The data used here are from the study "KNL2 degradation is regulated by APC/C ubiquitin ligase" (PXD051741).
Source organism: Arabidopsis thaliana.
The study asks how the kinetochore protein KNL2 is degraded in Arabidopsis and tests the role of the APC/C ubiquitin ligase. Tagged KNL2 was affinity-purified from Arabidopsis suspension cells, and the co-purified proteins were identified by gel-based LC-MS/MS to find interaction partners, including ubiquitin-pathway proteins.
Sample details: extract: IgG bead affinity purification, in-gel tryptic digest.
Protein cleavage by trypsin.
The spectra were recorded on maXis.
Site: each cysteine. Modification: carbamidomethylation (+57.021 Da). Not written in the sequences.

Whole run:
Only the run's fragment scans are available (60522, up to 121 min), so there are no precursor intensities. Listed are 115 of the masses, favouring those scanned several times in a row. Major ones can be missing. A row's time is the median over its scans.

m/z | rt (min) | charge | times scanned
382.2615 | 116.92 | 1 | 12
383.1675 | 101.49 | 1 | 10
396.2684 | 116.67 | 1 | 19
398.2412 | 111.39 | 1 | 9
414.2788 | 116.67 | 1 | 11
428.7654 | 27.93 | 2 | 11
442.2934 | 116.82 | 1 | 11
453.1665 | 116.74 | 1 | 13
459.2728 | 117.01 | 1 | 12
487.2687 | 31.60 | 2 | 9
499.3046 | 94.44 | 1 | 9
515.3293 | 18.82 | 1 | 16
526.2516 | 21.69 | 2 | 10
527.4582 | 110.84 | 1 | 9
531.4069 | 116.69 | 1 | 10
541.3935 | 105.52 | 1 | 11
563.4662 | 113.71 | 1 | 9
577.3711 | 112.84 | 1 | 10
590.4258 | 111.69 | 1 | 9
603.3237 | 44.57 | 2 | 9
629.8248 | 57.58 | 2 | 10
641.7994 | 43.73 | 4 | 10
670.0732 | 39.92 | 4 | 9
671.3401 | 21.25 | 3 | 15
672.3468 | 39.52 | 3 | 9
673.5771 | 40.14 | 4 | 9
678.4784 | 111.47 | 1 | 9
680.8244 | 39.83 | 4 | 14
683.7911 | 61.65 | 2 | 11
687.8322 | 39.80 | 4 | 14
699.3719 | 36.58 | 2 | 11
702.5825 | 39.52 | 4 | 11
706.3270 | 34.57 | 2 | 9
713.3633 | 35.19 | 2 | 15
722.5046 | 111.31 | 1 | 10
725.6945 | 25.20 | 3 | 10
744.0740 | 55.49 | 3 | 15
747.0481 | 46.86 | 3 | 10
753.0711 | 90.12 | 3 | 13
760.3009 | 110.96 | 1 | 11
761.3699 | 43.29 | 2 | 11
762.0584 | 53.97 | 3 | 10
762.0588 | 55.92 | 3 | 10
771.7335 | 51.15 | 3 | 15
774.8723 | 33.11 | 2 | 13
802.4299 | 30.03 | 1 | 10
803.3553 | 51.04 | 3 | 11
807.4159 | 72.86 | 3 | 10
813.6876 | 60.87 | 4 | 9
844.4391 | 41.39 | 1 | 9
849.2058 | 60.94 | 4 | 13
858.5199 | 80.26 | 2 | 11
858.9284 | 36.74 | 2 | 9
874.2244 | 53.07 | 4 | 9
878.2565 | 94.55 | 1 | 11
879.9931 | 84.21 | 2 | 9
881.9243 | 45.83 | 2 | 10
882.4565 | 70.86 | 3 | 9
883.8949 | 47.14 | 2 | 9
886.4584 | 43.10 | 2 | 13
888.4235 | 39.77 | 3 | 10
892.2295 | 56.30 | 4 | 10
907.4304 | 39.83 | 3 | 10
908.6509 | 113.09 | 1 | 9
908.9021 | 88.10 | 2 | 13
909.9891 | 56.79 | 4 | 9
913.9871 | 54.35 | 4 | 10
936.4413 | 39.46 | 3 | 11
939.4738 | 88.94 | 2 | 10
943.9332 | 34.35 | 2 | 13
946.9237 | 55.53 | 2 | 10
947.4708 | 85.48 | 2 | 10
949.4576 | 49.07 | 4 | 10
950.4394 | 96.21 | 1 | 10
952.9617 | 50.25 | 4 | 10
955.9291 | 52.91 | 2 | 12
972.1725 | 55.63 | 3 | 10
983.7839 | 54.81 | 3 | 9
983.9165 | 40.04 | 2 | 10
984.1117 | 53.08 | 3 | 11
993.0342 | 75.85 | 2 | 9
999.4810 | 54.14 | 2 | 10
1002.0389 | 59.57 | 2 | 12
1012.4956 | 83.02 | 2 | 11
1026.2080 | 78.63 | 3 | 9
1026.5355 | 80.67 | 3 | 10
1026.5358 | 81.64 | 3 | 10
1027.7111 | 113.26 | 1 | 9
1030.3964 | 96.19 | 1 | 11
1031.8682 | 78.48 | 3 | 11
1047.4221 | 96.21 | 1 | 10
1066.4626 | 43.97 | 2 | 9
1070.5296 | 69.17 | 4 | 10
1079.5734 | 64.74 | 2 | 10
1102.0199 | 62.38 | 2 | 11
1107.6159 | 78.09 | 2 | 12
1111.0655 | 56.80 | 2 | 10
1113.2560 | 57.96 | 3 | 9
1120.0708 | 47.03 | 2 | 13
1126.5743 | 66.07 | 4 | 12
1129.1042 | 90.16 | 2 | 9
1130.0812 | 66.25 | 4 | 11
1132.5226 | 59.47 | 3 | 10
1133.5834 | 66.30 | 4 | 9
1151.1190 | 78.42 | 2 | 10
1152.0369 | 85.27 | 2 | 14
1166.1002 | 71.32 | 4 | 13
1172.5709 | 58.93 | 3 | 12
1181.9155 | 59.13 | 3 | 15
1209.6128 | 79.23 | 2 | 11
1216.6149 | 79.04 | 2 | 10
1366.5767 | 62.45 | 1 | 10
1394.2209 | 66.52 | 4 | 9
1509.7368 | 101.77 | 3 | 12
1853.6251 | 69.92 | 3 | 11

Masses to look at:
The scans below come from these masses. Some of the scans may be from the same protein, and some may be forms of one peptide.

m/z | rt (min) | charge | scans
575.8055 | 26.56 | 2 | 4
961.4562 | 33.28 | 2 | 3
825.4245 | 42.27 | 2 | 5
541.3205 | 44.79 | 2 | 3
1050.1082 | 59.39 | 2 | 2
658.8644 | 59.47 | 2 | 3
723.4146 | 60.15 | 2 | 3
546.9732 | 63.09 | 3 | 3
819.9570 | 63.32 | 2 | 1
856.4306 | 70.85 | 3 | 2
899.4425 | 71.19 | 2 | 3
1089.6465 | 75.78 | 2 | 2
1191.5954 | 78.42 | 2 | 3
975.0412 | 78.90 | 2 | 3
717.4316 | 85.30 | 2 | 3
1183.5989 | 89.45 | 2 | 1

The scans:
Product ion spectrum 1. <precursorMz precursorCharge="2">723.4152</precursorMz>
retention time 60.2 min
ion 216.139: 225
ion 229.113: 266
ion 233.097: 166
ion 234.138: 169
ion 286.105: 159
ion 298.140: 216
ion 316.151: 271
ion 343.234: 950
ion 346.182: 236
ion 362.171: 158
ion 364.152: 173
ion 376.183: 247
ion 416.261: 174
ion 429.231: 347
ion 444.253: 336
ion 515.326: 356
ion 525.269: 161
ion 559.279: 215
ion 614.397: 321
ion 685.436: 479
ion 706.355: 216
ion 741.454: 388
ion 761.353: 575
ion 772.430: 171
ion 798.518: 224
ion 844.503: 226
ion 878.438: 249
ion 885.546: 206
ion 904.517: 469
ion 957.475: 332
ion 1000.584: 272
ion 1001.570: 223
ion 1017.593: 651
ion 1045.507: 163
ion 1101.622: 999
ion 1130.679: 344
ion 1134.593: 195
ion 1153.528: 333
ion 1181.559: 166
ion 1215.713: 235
Ion assignments: y3 at 343.234; y7 at 741.454; y8 at 904.517; y9 at 1017.593; y10 at 1130.679; b3 at 316.151; b4 at 429.231; y8-NH3 2+ at 444.253; y9-NH3 at 1000.584; b3-H2O at 298.140; internal-YEA at 364.152
ID: DSILLYEAVVPVK - 0.90

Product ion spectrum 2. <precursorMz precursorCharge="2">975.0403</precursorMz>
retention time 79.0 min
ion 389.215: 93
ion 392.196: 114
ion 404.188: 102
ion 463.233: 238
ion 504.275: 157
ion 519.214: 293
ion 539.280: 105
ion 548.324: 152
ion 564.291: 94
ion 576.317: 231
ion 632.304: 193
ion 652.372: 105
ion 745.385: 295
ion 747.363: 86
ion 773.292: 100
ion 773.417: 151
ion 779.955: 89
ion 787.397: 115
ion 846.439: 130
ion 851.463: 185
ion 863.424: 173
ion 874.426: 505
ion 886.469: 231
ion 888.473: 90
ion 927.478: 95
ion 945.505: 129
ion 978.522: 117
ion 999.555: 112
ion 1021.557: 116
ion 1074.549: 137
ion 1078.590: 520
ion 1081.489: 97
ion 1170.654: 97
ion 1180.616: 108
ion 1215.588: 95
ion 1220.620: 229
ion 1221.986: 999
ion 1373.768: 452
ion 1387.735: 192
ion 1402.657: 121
Ion assignments: y13 at 1373.768; b4 at 463.233; b5 at 576.317; b11 at 1170.654; a5 at 548.324
ID: APFFLPSIPSLSGDILFK - 0.60

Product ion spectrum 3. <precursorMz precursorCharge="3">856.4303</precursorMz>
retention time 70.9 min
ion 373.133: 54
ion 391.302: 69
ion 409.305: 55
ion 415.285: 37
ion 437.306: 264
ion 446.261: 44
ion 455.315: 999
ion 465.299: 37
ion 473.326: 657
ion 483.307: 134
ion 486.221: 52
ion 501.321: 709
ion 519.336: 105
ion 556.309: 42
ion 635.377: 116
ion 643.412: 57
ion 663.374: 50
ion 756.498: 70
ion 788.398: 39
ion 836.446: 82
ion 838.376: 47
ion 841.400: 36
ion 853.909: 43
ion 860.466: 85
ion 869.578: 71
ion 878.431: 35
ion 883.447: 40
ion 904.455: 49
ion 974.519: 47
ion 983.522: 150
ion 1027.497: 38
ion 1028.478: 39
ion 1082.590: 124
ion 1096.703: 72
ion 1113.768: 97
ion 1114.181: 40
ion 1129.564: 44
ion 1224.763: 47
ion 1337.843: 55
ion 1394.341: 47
Ion assignments: y4 at 446.261; y7 at 836.446; y8 at 983.522; y9 at 1082.590; y18-H2O 2+ at 974.519
ID: GMEGLNQAEVGTGLQVFYNLGELK - 0.60
Probable co-eluting peptide: NEEIQNLILGLGLGVK (2+, m/z 855.49): b3 at 373.133; b4 at 486.221; y7 at 643.412; y8 at 756.498; b7 at 841.400; y9 at 869.578; y11 at 1096.703; y12 at 1224.763; y13 at 1337.843

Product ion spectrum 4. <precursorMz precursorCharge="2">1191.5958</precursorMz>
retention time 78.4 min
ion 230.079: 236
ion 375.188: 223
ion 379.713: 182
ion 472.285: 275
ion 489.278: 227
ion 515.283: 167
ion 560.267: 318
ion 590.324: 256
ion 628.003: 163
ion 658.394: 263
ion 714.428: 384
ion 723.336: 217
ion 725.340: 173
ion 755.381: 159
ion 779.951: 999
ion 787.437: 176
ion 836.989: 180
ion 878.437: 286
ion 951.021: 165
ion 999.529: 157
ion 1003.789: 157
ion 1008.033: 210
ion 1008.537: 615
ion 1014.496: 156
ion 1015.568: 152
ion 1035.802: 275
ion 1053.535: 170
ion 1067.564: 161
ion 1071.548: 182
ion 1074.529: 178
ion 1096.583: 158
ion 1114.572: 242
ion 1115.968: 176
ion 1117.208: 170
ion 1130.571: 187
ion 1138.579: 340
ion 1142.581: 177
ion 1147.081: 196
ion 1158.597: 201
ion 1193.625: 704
Ion assignments: y3 at 375.188; b5 at 560.267; b6 at 723.336
ID: EFSPVYPLM(ox)LQIGSSLTQENL - 0.60

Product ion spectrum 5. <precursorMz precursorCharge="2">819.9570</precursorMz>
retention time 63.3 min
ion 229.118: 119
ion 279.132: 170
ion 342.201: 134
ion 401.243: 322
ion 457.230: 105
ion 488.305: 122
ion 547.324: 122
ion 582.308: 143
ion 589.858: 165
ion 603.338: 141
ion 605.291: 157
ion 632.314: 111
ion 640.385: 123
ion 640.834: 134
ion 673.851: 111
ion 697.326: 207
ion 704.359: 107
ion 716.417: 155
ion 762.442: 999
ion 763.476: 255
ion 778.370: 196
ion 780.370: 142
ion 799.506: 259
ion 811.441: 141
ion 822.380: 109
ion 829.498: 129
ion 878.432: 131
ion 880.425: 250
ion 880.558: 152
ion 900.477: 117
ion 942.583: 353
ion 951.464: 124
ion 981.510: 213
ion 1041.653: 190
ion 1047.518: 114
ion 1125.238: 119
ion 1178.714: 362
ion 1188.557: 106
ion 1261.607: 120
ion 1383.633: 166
Ion assignments: y4 at 488.305; y5 at 603.338; y6 at 716.417; y7 at 829.498; y8 at 942.583; y9 at 1041.653; y10 at 1178.714; y10 2+ at 589.858; y11 2+ at 640.385; y13 2+ at 762.442; b6 at 697.326; b11 2+ at 640.834; precursor-NH3 2+ at 811.441; internal-LD at 229.118; internal-LLD at 342.201; internal-LDEV at 457.230
ID: DPFTHVLLLDEVIK - 0.99

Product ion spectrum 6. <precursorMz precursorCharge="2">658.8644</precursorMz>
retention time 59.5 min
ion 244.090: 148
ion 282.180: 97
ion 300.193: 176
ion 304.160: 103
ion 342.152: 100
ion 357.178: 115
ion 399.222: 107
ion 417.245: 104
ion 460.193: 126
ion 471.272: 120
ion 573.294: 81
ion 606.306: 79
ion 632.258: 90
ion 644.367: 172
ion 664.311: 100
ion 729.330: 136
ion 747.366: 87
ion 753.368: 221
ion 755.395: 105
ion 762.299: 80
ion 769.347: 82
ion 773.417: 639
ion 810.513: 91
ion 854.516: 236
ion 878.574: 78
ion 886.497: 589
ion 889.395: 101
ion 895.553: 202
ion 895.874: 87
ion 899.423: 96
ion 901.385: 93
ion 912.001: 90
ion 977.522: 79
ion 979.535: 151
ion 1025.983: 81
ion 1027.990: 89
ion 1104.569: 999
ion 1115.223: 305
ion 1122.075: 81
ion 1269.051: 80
Ion assignments: y2 at 304.160; y3 at 417.245; y5 at 644.367; y6 at 773.417; y7 at 886.497; y9 at 1104.569; b3 at 300.193; y6-H2O at 755.395; b3-H2O at 282.180; internal-EN at 244.090; internal-IEN at 357.178
ID: LVSMIENLLER - 0.99

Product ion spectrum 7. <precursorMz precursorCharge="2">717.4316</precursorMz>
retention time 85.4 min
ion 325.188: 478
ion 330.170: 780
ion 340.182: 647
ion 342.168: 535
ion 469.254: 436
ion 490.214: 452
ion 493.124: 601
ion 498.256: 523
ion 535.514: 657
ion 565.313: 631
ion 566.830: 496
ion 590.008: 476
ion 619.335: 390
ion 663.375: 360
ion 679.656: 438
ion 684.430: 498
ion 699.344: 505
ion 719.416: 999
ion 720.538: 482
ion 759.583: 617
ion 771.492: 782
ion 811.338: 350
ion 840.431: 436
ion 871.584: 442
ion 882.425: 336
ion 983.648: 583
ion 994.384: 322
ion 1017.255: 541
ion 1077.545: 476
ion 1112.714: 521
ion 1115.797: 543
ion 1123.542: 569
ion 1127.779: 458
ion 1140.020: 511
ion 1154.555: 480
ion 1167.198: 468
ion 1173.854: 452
Ion assignments: y7 at 771.492; y9 at 983.648; y10 at 1112.714; b6 at 663.375
ID: (pyro)-QIPELVTLSLLPK - 0.90

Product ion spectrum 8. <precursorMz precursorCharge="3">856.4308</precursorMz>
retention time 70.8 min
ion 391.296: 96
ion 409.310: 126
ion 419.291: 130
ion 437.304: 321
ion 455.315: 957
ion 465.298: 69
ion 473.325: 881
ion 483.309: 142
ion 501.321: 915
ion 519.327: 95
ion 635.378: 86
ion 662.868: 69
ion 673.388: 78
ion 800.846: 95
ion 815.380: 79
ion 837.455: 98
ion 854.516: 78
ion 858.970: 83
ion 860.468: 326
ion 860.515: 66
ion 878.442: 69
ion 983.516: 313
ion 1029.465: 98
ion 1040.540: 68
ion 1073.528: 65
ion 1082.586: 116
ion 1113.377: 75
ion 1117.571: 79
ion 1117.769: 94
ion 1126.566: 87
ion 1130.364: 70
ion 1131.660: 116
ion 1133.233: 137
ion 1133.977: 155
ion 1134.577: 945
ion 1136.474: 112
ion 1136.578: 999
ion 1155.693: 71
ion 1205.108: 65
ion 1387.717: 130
Ion assignments: y6 at 673.388; y8 at 983.516; y9 at 1082.586; y19 2+ at 1040.540; b10 at 1029.465
ID: GMEGLNQAEVGTGLQVFYNLGELK - 0.60

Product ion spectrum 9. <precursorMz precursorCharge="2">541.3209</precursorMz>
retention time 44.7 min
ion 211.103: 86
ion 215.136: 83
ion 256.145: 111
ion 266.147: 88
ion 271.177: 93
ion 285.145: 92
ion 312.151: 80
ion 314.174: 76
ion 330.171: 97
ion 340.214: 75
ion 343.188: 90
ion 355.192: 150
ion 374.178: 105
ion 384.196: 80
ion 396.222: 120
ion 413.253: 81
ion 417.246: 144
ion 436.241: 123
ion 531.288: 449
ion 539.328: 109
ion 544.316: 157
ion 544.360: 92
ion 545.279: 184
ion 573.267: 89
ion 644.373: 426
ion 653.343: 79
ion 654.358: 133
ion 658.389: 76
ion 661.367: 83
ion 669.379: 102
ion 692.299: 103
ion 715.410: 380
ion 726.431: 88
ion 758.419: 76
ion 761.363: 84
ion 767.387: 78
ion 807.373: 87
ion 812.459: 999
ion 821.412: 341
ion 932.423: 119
Ion assignments: y3 at 417.246; y4 at 531.288; y5 at 644.373; y6 at 715.410; y7 at 812.459; y5-NH3 2+ at 314.174; internal-PAIN at 396.222
ID: GVLPAINLER - 0.99

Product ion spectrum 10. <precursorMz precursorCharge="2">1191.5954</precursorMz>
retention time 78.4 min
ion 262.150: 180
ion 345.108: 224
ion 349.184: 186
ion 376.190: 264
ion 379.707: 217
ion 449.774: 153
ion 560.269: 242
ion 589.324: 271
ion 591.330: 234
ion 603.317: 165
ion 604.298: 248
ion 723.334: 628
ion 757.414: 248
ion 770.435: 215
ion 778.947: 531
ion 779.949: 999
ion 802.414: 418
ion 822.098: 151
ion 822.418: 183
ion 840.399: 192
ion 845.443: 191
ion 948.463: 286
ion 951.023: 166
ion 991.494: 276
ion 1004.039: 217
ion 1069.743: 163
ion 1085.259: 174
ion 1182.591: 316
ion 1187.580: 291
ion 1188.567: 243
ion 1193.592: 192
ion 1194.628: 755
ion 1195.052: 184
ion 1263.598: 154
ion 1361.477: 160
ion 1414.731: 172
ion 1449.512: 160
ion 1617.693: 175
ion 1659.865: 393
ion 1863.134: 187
Ion assignments: y5 at 604.298; y9 at 948.463; y15 at 1659.865; b5 at 560.269; b6 at 723.334; b10 at 1193.592; precursor-H2O 2+ at 1182.591
ID: EFSPVYPLM(ox)LQIGSSLTQENL - 0.90

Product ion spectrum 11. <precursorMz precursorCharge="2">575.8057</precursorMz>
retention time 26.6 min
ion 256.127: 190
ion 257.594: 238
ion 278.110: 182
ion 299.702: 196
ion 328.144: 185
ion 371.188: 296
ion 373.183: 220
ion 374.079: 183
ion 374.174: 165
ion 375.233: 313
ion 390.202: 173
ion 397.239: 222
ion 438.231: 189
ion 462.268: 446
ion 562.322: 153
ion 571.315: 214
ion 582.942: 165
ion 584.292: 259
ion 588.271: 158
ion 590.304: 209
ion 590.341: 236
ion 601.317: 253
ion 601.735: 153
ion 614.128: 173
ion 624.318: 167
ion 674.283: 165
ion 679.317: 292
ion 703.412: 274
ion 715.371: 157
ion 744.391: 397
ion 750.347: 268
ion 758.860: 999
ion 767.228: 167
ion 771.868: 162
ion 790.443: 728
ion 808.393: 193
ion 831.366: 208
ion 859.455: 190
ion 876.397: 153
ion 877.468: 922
Ion assignments: y3 at 375.233; y4 at 462.268; y6 at 703.412; y7 at 790.443; y8 at 877.468; y8-H2O at 859.455; b3-H2O at 256.127
ID: SSVSSLQSSIR - 0.99

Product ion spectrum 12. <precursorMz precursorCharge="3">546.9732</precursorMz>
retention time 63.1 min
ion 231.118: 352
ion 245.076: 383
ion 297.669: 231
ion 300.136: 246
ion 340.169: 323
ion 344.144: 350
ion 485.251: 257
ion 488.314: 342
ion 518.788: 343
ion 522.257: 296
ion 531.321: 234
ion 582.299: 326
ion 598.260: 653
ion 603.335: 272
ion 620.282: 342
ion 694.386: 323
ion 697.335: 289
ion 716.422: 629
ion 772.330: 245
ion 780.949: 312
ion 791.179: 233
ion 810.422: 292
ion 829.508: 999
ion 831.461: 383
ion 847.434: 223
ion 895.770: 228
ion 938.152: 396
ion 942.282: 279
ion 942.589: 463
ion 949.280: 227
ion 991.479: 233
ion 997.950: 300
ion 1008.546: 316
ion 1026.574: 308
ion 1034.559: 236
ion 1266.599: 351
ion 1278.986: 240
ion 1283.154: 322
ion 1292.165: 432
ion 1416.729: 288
The same neutral mass as scan 5, in a different charge state and at about the same time. Recurring here: that scan's b6, y4, y5, y6, y7 and y8.
Ion assignments: y4 at 488.314; y5 at 603.335; y6 at 716.422; y7 at 829.508; y8 at 942.589; b5 at 598.260; b6 at 697.335; b7 at 810.422; b9 2+ at 518.788; b6-H2O 2+ at 340.169; internal-DEV at 344.144; internal-FTHV at 485.251
ID: DPFTHVLLLDEVIK - 0.90

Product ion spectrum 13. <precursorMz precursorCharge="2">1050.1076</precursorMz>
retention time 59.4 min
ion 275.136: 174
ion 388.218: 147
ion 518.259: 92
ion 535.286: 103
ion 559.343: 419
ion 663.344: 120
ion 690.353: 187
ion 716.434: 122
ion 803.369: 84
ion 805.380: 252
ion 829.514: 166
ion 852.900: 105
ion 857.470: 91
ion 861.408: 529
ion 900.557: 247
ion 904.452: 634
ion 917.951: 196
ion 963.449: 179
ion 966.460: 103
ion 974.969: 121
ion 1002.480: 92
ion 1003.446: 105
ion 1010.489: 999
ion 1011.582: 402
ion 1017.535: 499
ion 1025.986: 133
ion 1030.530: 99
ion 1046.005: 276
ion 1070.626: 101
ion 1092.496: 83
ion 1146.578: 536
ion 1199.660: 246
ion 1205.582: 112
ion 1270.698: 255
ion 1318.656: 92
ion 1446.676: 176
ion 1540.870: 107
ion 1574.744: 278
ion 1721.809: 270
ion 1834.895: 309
Ion assignments: y5 at 559.343; y9 at 1011.582; y11 at 1199.660; y12 at 1270.698; b7 at 716.434; b8 at 829.514; b9 at 900.557; b15 at 1540.870; b11-H2O at 1070.626
ID: IIIATGFIASTPQNIPTTLK - 0.90

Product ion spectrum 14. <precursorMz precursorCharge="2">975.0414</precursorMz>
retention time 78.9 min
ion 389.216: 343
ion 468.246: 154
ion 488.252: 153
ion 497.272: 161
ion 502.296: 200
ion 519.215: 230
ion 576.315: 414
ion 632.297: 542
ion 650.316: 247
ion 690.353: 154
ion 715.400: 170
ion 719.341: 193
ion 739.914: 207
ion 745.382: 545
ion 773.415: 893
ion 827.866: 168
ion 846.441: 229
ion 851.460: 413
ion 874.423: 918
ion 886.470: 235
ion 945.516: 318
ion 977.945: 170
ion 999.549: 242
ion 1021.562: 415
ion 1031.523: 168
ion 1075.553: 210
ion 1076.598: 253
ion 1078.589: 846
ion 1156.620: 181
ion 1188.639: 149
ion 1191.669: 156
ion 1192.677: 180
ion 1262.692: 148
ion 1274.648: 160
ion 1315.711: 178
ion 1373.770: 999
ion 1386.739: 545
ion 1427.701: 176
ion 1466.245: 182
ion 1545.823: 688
Ion assignments: y10 at 1076.598; y13 at 1373.770; b5 at 576.315
ID: APFFLPSIPSLSGDILFK - 0.60

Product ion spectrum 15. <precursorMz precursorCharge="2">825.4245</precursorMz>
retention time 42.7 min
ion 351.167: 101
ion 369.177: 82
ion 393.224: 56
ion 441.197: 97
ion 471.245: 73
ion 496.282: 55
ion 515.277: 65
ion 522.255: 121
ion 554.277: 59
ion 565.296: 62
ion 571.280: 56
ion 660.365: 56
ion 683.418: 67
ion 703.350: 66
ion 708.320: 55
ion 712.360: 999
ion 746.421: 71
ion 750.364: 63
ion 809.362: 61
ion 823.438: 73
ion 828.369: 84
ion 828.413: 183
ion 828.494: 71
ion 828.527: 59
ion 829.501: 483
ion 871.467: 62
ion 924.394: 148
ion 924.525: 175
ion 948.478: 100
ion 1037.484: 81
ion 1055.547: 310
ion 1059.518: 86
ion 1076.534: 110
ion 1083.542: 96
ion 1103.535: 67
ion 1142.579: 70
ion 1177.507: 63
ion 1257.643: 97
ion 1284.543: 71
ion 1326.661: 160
Ion assignments: y8 at 871.467; y10 at 1055.547; y11 at 1142.579; y13 at 1326.661; y14 2+ at 712.360; y14-H2O 2+ at 703.350; internal-PPSS at 369.177
ID: (ac)-ALPPSSPSPSSPSLQR - 0.90

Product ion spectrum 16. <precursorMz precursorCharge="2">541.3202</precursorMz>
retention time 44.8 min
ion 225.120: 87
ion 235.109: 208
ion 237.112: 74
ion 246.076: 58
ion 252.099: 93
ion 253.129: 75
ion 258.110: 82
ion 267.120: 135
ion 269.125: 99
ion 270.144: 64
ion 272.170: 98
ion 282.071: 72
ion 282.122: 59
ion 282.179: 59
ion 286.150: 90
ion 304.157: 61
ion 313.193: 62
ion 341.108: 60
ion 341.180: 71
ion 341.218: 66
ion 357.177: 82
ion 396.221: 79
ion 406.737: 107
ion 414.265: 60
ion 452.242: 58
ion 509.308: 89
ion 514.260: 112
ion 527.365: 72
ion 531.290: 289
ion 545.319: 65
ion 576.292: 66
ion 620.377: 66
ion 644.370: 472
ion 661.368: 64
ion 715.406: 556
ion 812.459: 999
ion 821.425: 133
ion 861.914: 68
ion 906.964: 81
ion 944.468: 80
Same precursor as scan 9 and at about the same time. Recurring here: that scan's y4, y5, y6 and y7.
Ion assignments: y2 at 304.157; y4 at 531.290; y5 at 644.370; y6 at 715.406; y7 at 812.459; y7 2+ at 406.737; y2-H2O at 286.150; y4-NH3 at 514.260; internal-LPA at 282.179; internal-INL at 341.218; internal-NLE at 357.177; internal-PAIN at 396.221; internal-PAINL at 509.308
ID: GVLPAINLER - 0.99

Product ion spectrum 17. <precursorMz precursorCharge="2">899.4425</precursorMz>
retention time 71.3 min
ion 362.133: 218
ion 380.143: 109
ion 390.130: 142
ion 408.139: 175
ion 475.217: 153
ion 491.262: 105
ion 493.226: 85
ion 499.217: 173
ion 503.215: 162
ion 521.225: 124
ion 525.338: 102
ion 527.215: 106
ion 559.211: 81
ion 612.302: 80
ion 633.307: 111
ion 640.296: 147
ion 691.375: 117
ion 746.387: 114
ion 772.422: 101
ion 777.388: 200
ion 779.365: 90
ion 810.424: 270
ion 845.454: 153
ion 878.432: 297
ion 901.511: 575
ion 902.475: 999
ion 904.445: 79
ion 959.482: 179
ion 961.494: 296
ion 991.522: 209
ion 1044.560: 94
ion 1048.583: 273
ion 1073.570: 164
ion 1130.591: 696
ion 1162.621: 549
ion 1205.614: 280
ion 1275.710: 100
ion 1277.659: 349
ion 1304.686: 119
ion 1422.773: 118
Ion assignments: y5 at 633.307; y6 at 746.387; y7 at 845.454; y9 at 1073.570; y10 at 1130.591; y11 at 1277.659; b3 at 408.139; b4 at 521.225; b3-H2O at 390.130; b4-H2O at 503.215; a3 at 380.143; a4 at 493.226
ID: EYDLFGIDVIDEEIK - 0.99

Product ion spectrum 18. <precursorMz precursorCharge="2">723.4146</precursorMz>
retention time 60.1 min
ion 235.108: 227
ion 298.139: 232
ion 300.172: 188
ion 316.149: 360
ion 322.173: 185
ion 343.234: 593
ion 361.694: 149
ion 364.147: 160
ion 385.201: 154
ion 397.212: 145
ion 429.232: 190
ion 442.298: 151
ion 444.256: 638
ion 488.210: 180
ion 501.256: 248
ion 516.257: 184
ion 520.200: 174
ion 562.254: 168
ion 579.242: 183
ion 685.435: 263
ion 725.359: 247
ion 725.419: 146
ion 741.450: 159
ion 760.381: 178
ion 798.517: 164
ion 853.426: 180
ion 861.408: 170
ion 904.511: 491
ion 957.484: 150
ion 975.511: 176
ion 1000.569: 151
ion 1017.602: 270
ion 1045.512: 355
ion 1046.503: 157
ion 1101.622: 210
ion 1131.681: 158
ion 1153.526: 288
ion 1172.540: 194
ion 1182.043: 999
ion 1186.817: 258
The same precursor as scan 1 and at about the same time. Recurring here: scan 1's b3, b4, y3, y7, y8 and y9.
Ion assignments: y3 at 343.234; y4 at 442.298; y7 at 741.450; y8 at 904.511; y9 at 1017.602; b3 at 316.149; b4 at 429.232; y9-NH3 at 1000.569; b3-H2O at 298.139; internal-YEA at 364.147
ID: DSILLYEAVVPVK - 0.99

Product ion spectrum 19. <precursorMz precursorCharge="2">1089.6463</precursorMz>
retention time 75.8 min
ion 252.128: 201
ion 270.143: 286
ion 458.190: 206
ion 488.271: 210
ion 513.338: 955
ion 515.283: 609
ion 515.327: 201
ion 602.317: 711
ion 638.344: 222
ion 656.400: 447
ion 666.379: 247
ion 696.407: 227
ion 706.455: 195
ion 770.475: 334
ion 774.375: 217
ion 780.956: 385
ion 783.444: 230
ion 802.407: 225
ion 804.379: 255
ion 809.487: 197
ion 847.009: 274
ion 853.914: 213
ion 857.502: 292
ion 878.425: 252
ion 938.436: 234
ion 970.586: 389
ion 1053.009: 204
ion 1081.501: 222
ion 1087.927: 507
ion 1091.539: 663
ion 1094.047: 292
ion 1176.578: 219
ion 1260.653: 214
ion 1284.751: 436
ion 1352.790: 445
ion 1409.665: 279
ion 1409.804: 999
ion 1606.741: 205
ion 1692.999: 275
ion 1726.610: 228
Ion assignments: y13 at 1352.790; y14 at 1409.804; y17 at 1692.999; y17 2+ at 847.009; b7 at 656.400; y14-H2O 2+ at 696.407; y16-H2O 2+ at 809.487
ID: TTLAVGIIGPGLIGGTLLDQIR - 0.60

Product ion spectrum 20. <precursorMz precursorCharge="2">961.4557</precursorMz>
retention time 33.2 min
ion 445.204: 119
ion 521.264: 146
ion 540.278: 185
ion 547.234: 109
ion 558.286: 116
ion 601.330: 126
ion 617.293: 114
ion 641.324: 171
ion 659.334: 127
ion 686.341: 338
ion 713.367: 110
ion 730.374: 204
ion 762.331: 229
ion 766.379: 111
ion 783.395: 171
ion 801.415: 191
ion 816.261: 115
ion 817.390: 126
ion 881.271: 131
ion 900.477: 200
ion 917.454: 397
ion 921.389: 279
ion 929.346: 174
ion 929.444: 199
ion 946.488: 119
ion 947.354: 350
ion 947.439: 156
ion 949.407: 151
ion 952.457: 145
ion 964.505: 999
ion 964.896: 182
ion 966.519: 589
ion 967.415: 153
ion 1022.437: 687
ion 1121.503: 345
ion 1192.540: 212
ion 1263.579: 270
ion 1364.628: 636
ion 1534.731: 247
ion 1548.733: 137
Ion assignments: y8 at 921.389; y9 at 1022.437; y10 at 1121.503; y11 at 1192.540; y12 at 1263.579; y13 at 1364.628; y15 at 1534.731; b6 at 445.204; b7 at 558.286; b8 at 659.334; b9 at 730.374; b10 at 801.415; b11 at 900.477; b7-H2O at 540.278; b8-H2O at 641.324; b10-H2O at 783.395; precursor-H2O 2+ at 952.457
ID: GSSGVGLTAAVTSDQETGER - 0.90

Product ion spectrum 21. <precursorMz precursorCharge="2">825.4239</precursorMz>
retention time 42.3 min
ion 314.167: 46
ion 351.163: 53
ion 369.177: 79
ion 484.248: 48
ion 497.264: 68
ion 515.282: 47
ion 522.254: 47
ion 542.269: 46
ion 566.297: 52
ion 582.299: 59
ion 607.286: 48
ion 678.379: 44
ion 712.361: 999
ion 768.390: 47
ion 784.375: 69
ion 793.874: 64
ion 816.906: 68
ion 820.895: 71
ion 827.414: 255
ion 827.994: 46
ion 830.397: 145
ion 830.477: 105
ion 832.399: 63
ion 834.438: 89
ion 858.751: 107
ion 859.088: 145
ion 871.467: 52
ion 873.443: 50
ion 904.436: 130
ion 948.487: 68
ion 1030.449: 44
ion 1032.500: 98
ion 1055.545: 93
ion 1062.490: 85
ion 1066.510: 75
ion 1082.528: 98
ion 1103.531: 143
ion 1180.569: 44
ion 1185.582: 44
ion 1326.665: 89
Same precursor as scan 15 and at about the same time. Shared peaks include scan 15's y8, y10, y13 and y14 2+.
Ion assignments: y8 at 871.467; y10 at 1055.545; y13 at 1326.665; y14 2+ at 712.361; b11-H2O at 1032.500; precursor-NH3 2+ at 816.906; internal-PPSS at 369.177
ID: (ac)-ALPPSSPSPSSPSLQR - 0.90

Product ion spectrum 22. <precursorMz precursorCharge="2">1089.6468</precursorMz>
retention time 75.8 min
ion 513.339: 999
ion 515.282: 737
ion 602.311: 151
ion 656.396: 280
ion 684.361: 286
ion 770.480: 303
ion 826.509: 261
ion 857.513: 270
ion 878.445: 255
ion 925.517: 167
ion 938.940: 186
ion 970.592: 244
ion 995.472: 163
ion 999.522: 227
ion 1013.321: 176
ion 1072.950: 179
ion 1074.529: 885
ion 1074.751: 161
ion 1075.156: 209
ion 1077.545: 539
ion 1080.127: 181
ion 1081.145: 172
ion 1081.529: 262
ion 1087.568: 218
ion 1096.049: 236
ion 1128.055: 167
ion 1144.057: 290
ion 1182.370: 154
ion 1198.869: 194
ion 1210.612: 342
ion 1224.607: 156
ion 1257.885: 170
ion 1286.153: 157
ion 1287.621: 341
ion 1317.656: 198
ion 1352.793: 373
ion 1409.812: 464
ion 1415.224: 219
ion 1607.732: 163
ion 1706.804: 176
Ion assignments: y13 at 1352.793; y14 at 1409.812; b7 at 656.396; b9 at 826.509; precursor-NH3 2+ at 1081.145
ID: TTLAVGIIGPGLIGGTLLDQIR - 0.60

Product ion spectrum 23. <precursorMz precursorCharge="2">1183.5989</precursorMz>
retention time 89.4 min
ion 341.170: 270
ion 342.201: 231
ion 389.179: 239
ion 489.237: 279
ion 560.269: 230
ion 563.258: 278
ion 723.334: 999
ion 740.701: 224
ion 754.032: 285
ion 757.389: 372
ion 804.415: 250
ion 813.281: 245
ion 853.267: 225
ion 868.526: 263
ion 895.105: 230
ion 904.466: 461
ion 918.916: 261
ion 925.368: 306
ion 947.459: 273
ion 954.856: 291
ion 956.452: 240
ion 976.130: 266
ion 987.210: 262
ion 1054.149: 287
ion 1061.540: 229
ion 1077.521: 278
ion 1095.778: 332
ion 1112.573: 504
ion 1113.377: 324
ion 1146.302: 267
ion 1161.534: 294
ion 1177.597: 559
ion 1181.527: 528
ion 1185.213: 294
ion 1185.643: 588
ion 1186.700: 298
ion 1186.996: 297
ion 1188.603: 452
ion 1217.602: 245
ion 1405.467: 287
Relative to scan 10, the neutral mass is about 15.99 Da lighter. Shared peaks include that scan's b5 and b6. Moved by the same mass: that scan's b10 to 1177.597.
Ion assignments: y7 at 804.415; y10 at 1061.540; b5 at 560.269; b6 at 723.334; b10 at 1177.597
ID: EFSPVYPLMLQIGSSLTQENL - 0.90

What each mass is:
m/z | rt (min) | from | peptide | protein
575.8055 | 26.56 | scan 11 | SSVSSLQSSIR | COG5
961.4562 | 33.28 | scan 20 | GSSGVGLTAAVTSDQETGER | MCM3
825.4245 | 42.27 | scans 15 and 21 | (ac)-ALPPSSPSPSSPSLQR | COG5
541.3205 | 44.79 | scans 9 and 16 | GVLPAINLER | COG5
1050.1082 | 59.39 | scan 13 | IIIATGFIASTPQNIPTTLK | AKHSDH1 (or a close relative)
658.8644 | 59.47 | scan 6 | LVSMIENLLER | COG5
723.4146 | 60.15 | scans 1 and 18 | DSILLYEAVVPVK | ZW10
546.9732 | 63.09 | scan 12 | DPFTHVLLLDEVIK | COG5
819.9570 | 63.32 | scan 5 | DPFTHVLLLDEVIK | COG5
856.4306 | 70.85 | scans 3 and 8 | GMEGLNQAEVGTGLQVFYNLGELK (uncertain) | COG5, if the peptide is right
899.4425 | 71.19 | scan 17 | EYDLFGIDVIDEEIK | COG5
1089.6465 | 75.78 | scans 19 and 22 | TTLAVGIIGPGLIGGTLLDQIR (uncertain) | AKHSDH1, if the peptide is right
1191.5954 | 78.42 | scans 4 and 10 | EFSPVYPLM(ox)LQIGSSLTQENL | COG5
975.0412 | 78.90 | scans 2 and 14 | APFFLPSIPSLSGDILFK (uncertain) | T1J1.5, if the peptide is right
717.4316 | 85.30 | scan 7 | (pyro)-QIPELVTLSLLPK | T1J1.5
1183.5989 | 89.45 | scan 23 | EFSPVYPLMLQIGSSLTQENL | COG5

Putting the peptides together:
- Scans 5, 6, 9, 10, 11, 12, 15, 16, 17, 21 and 23: 7 peptides of Conserved oligomeric Golgi complex subunit 5 (COG5, Q9C9V9). These scans cover residues 2-17, 127-137, 210-224, 355-368, 411-421, 430-439 and 812-832 of its 832 residues. Scans 3, 4 and 8 may belong here too.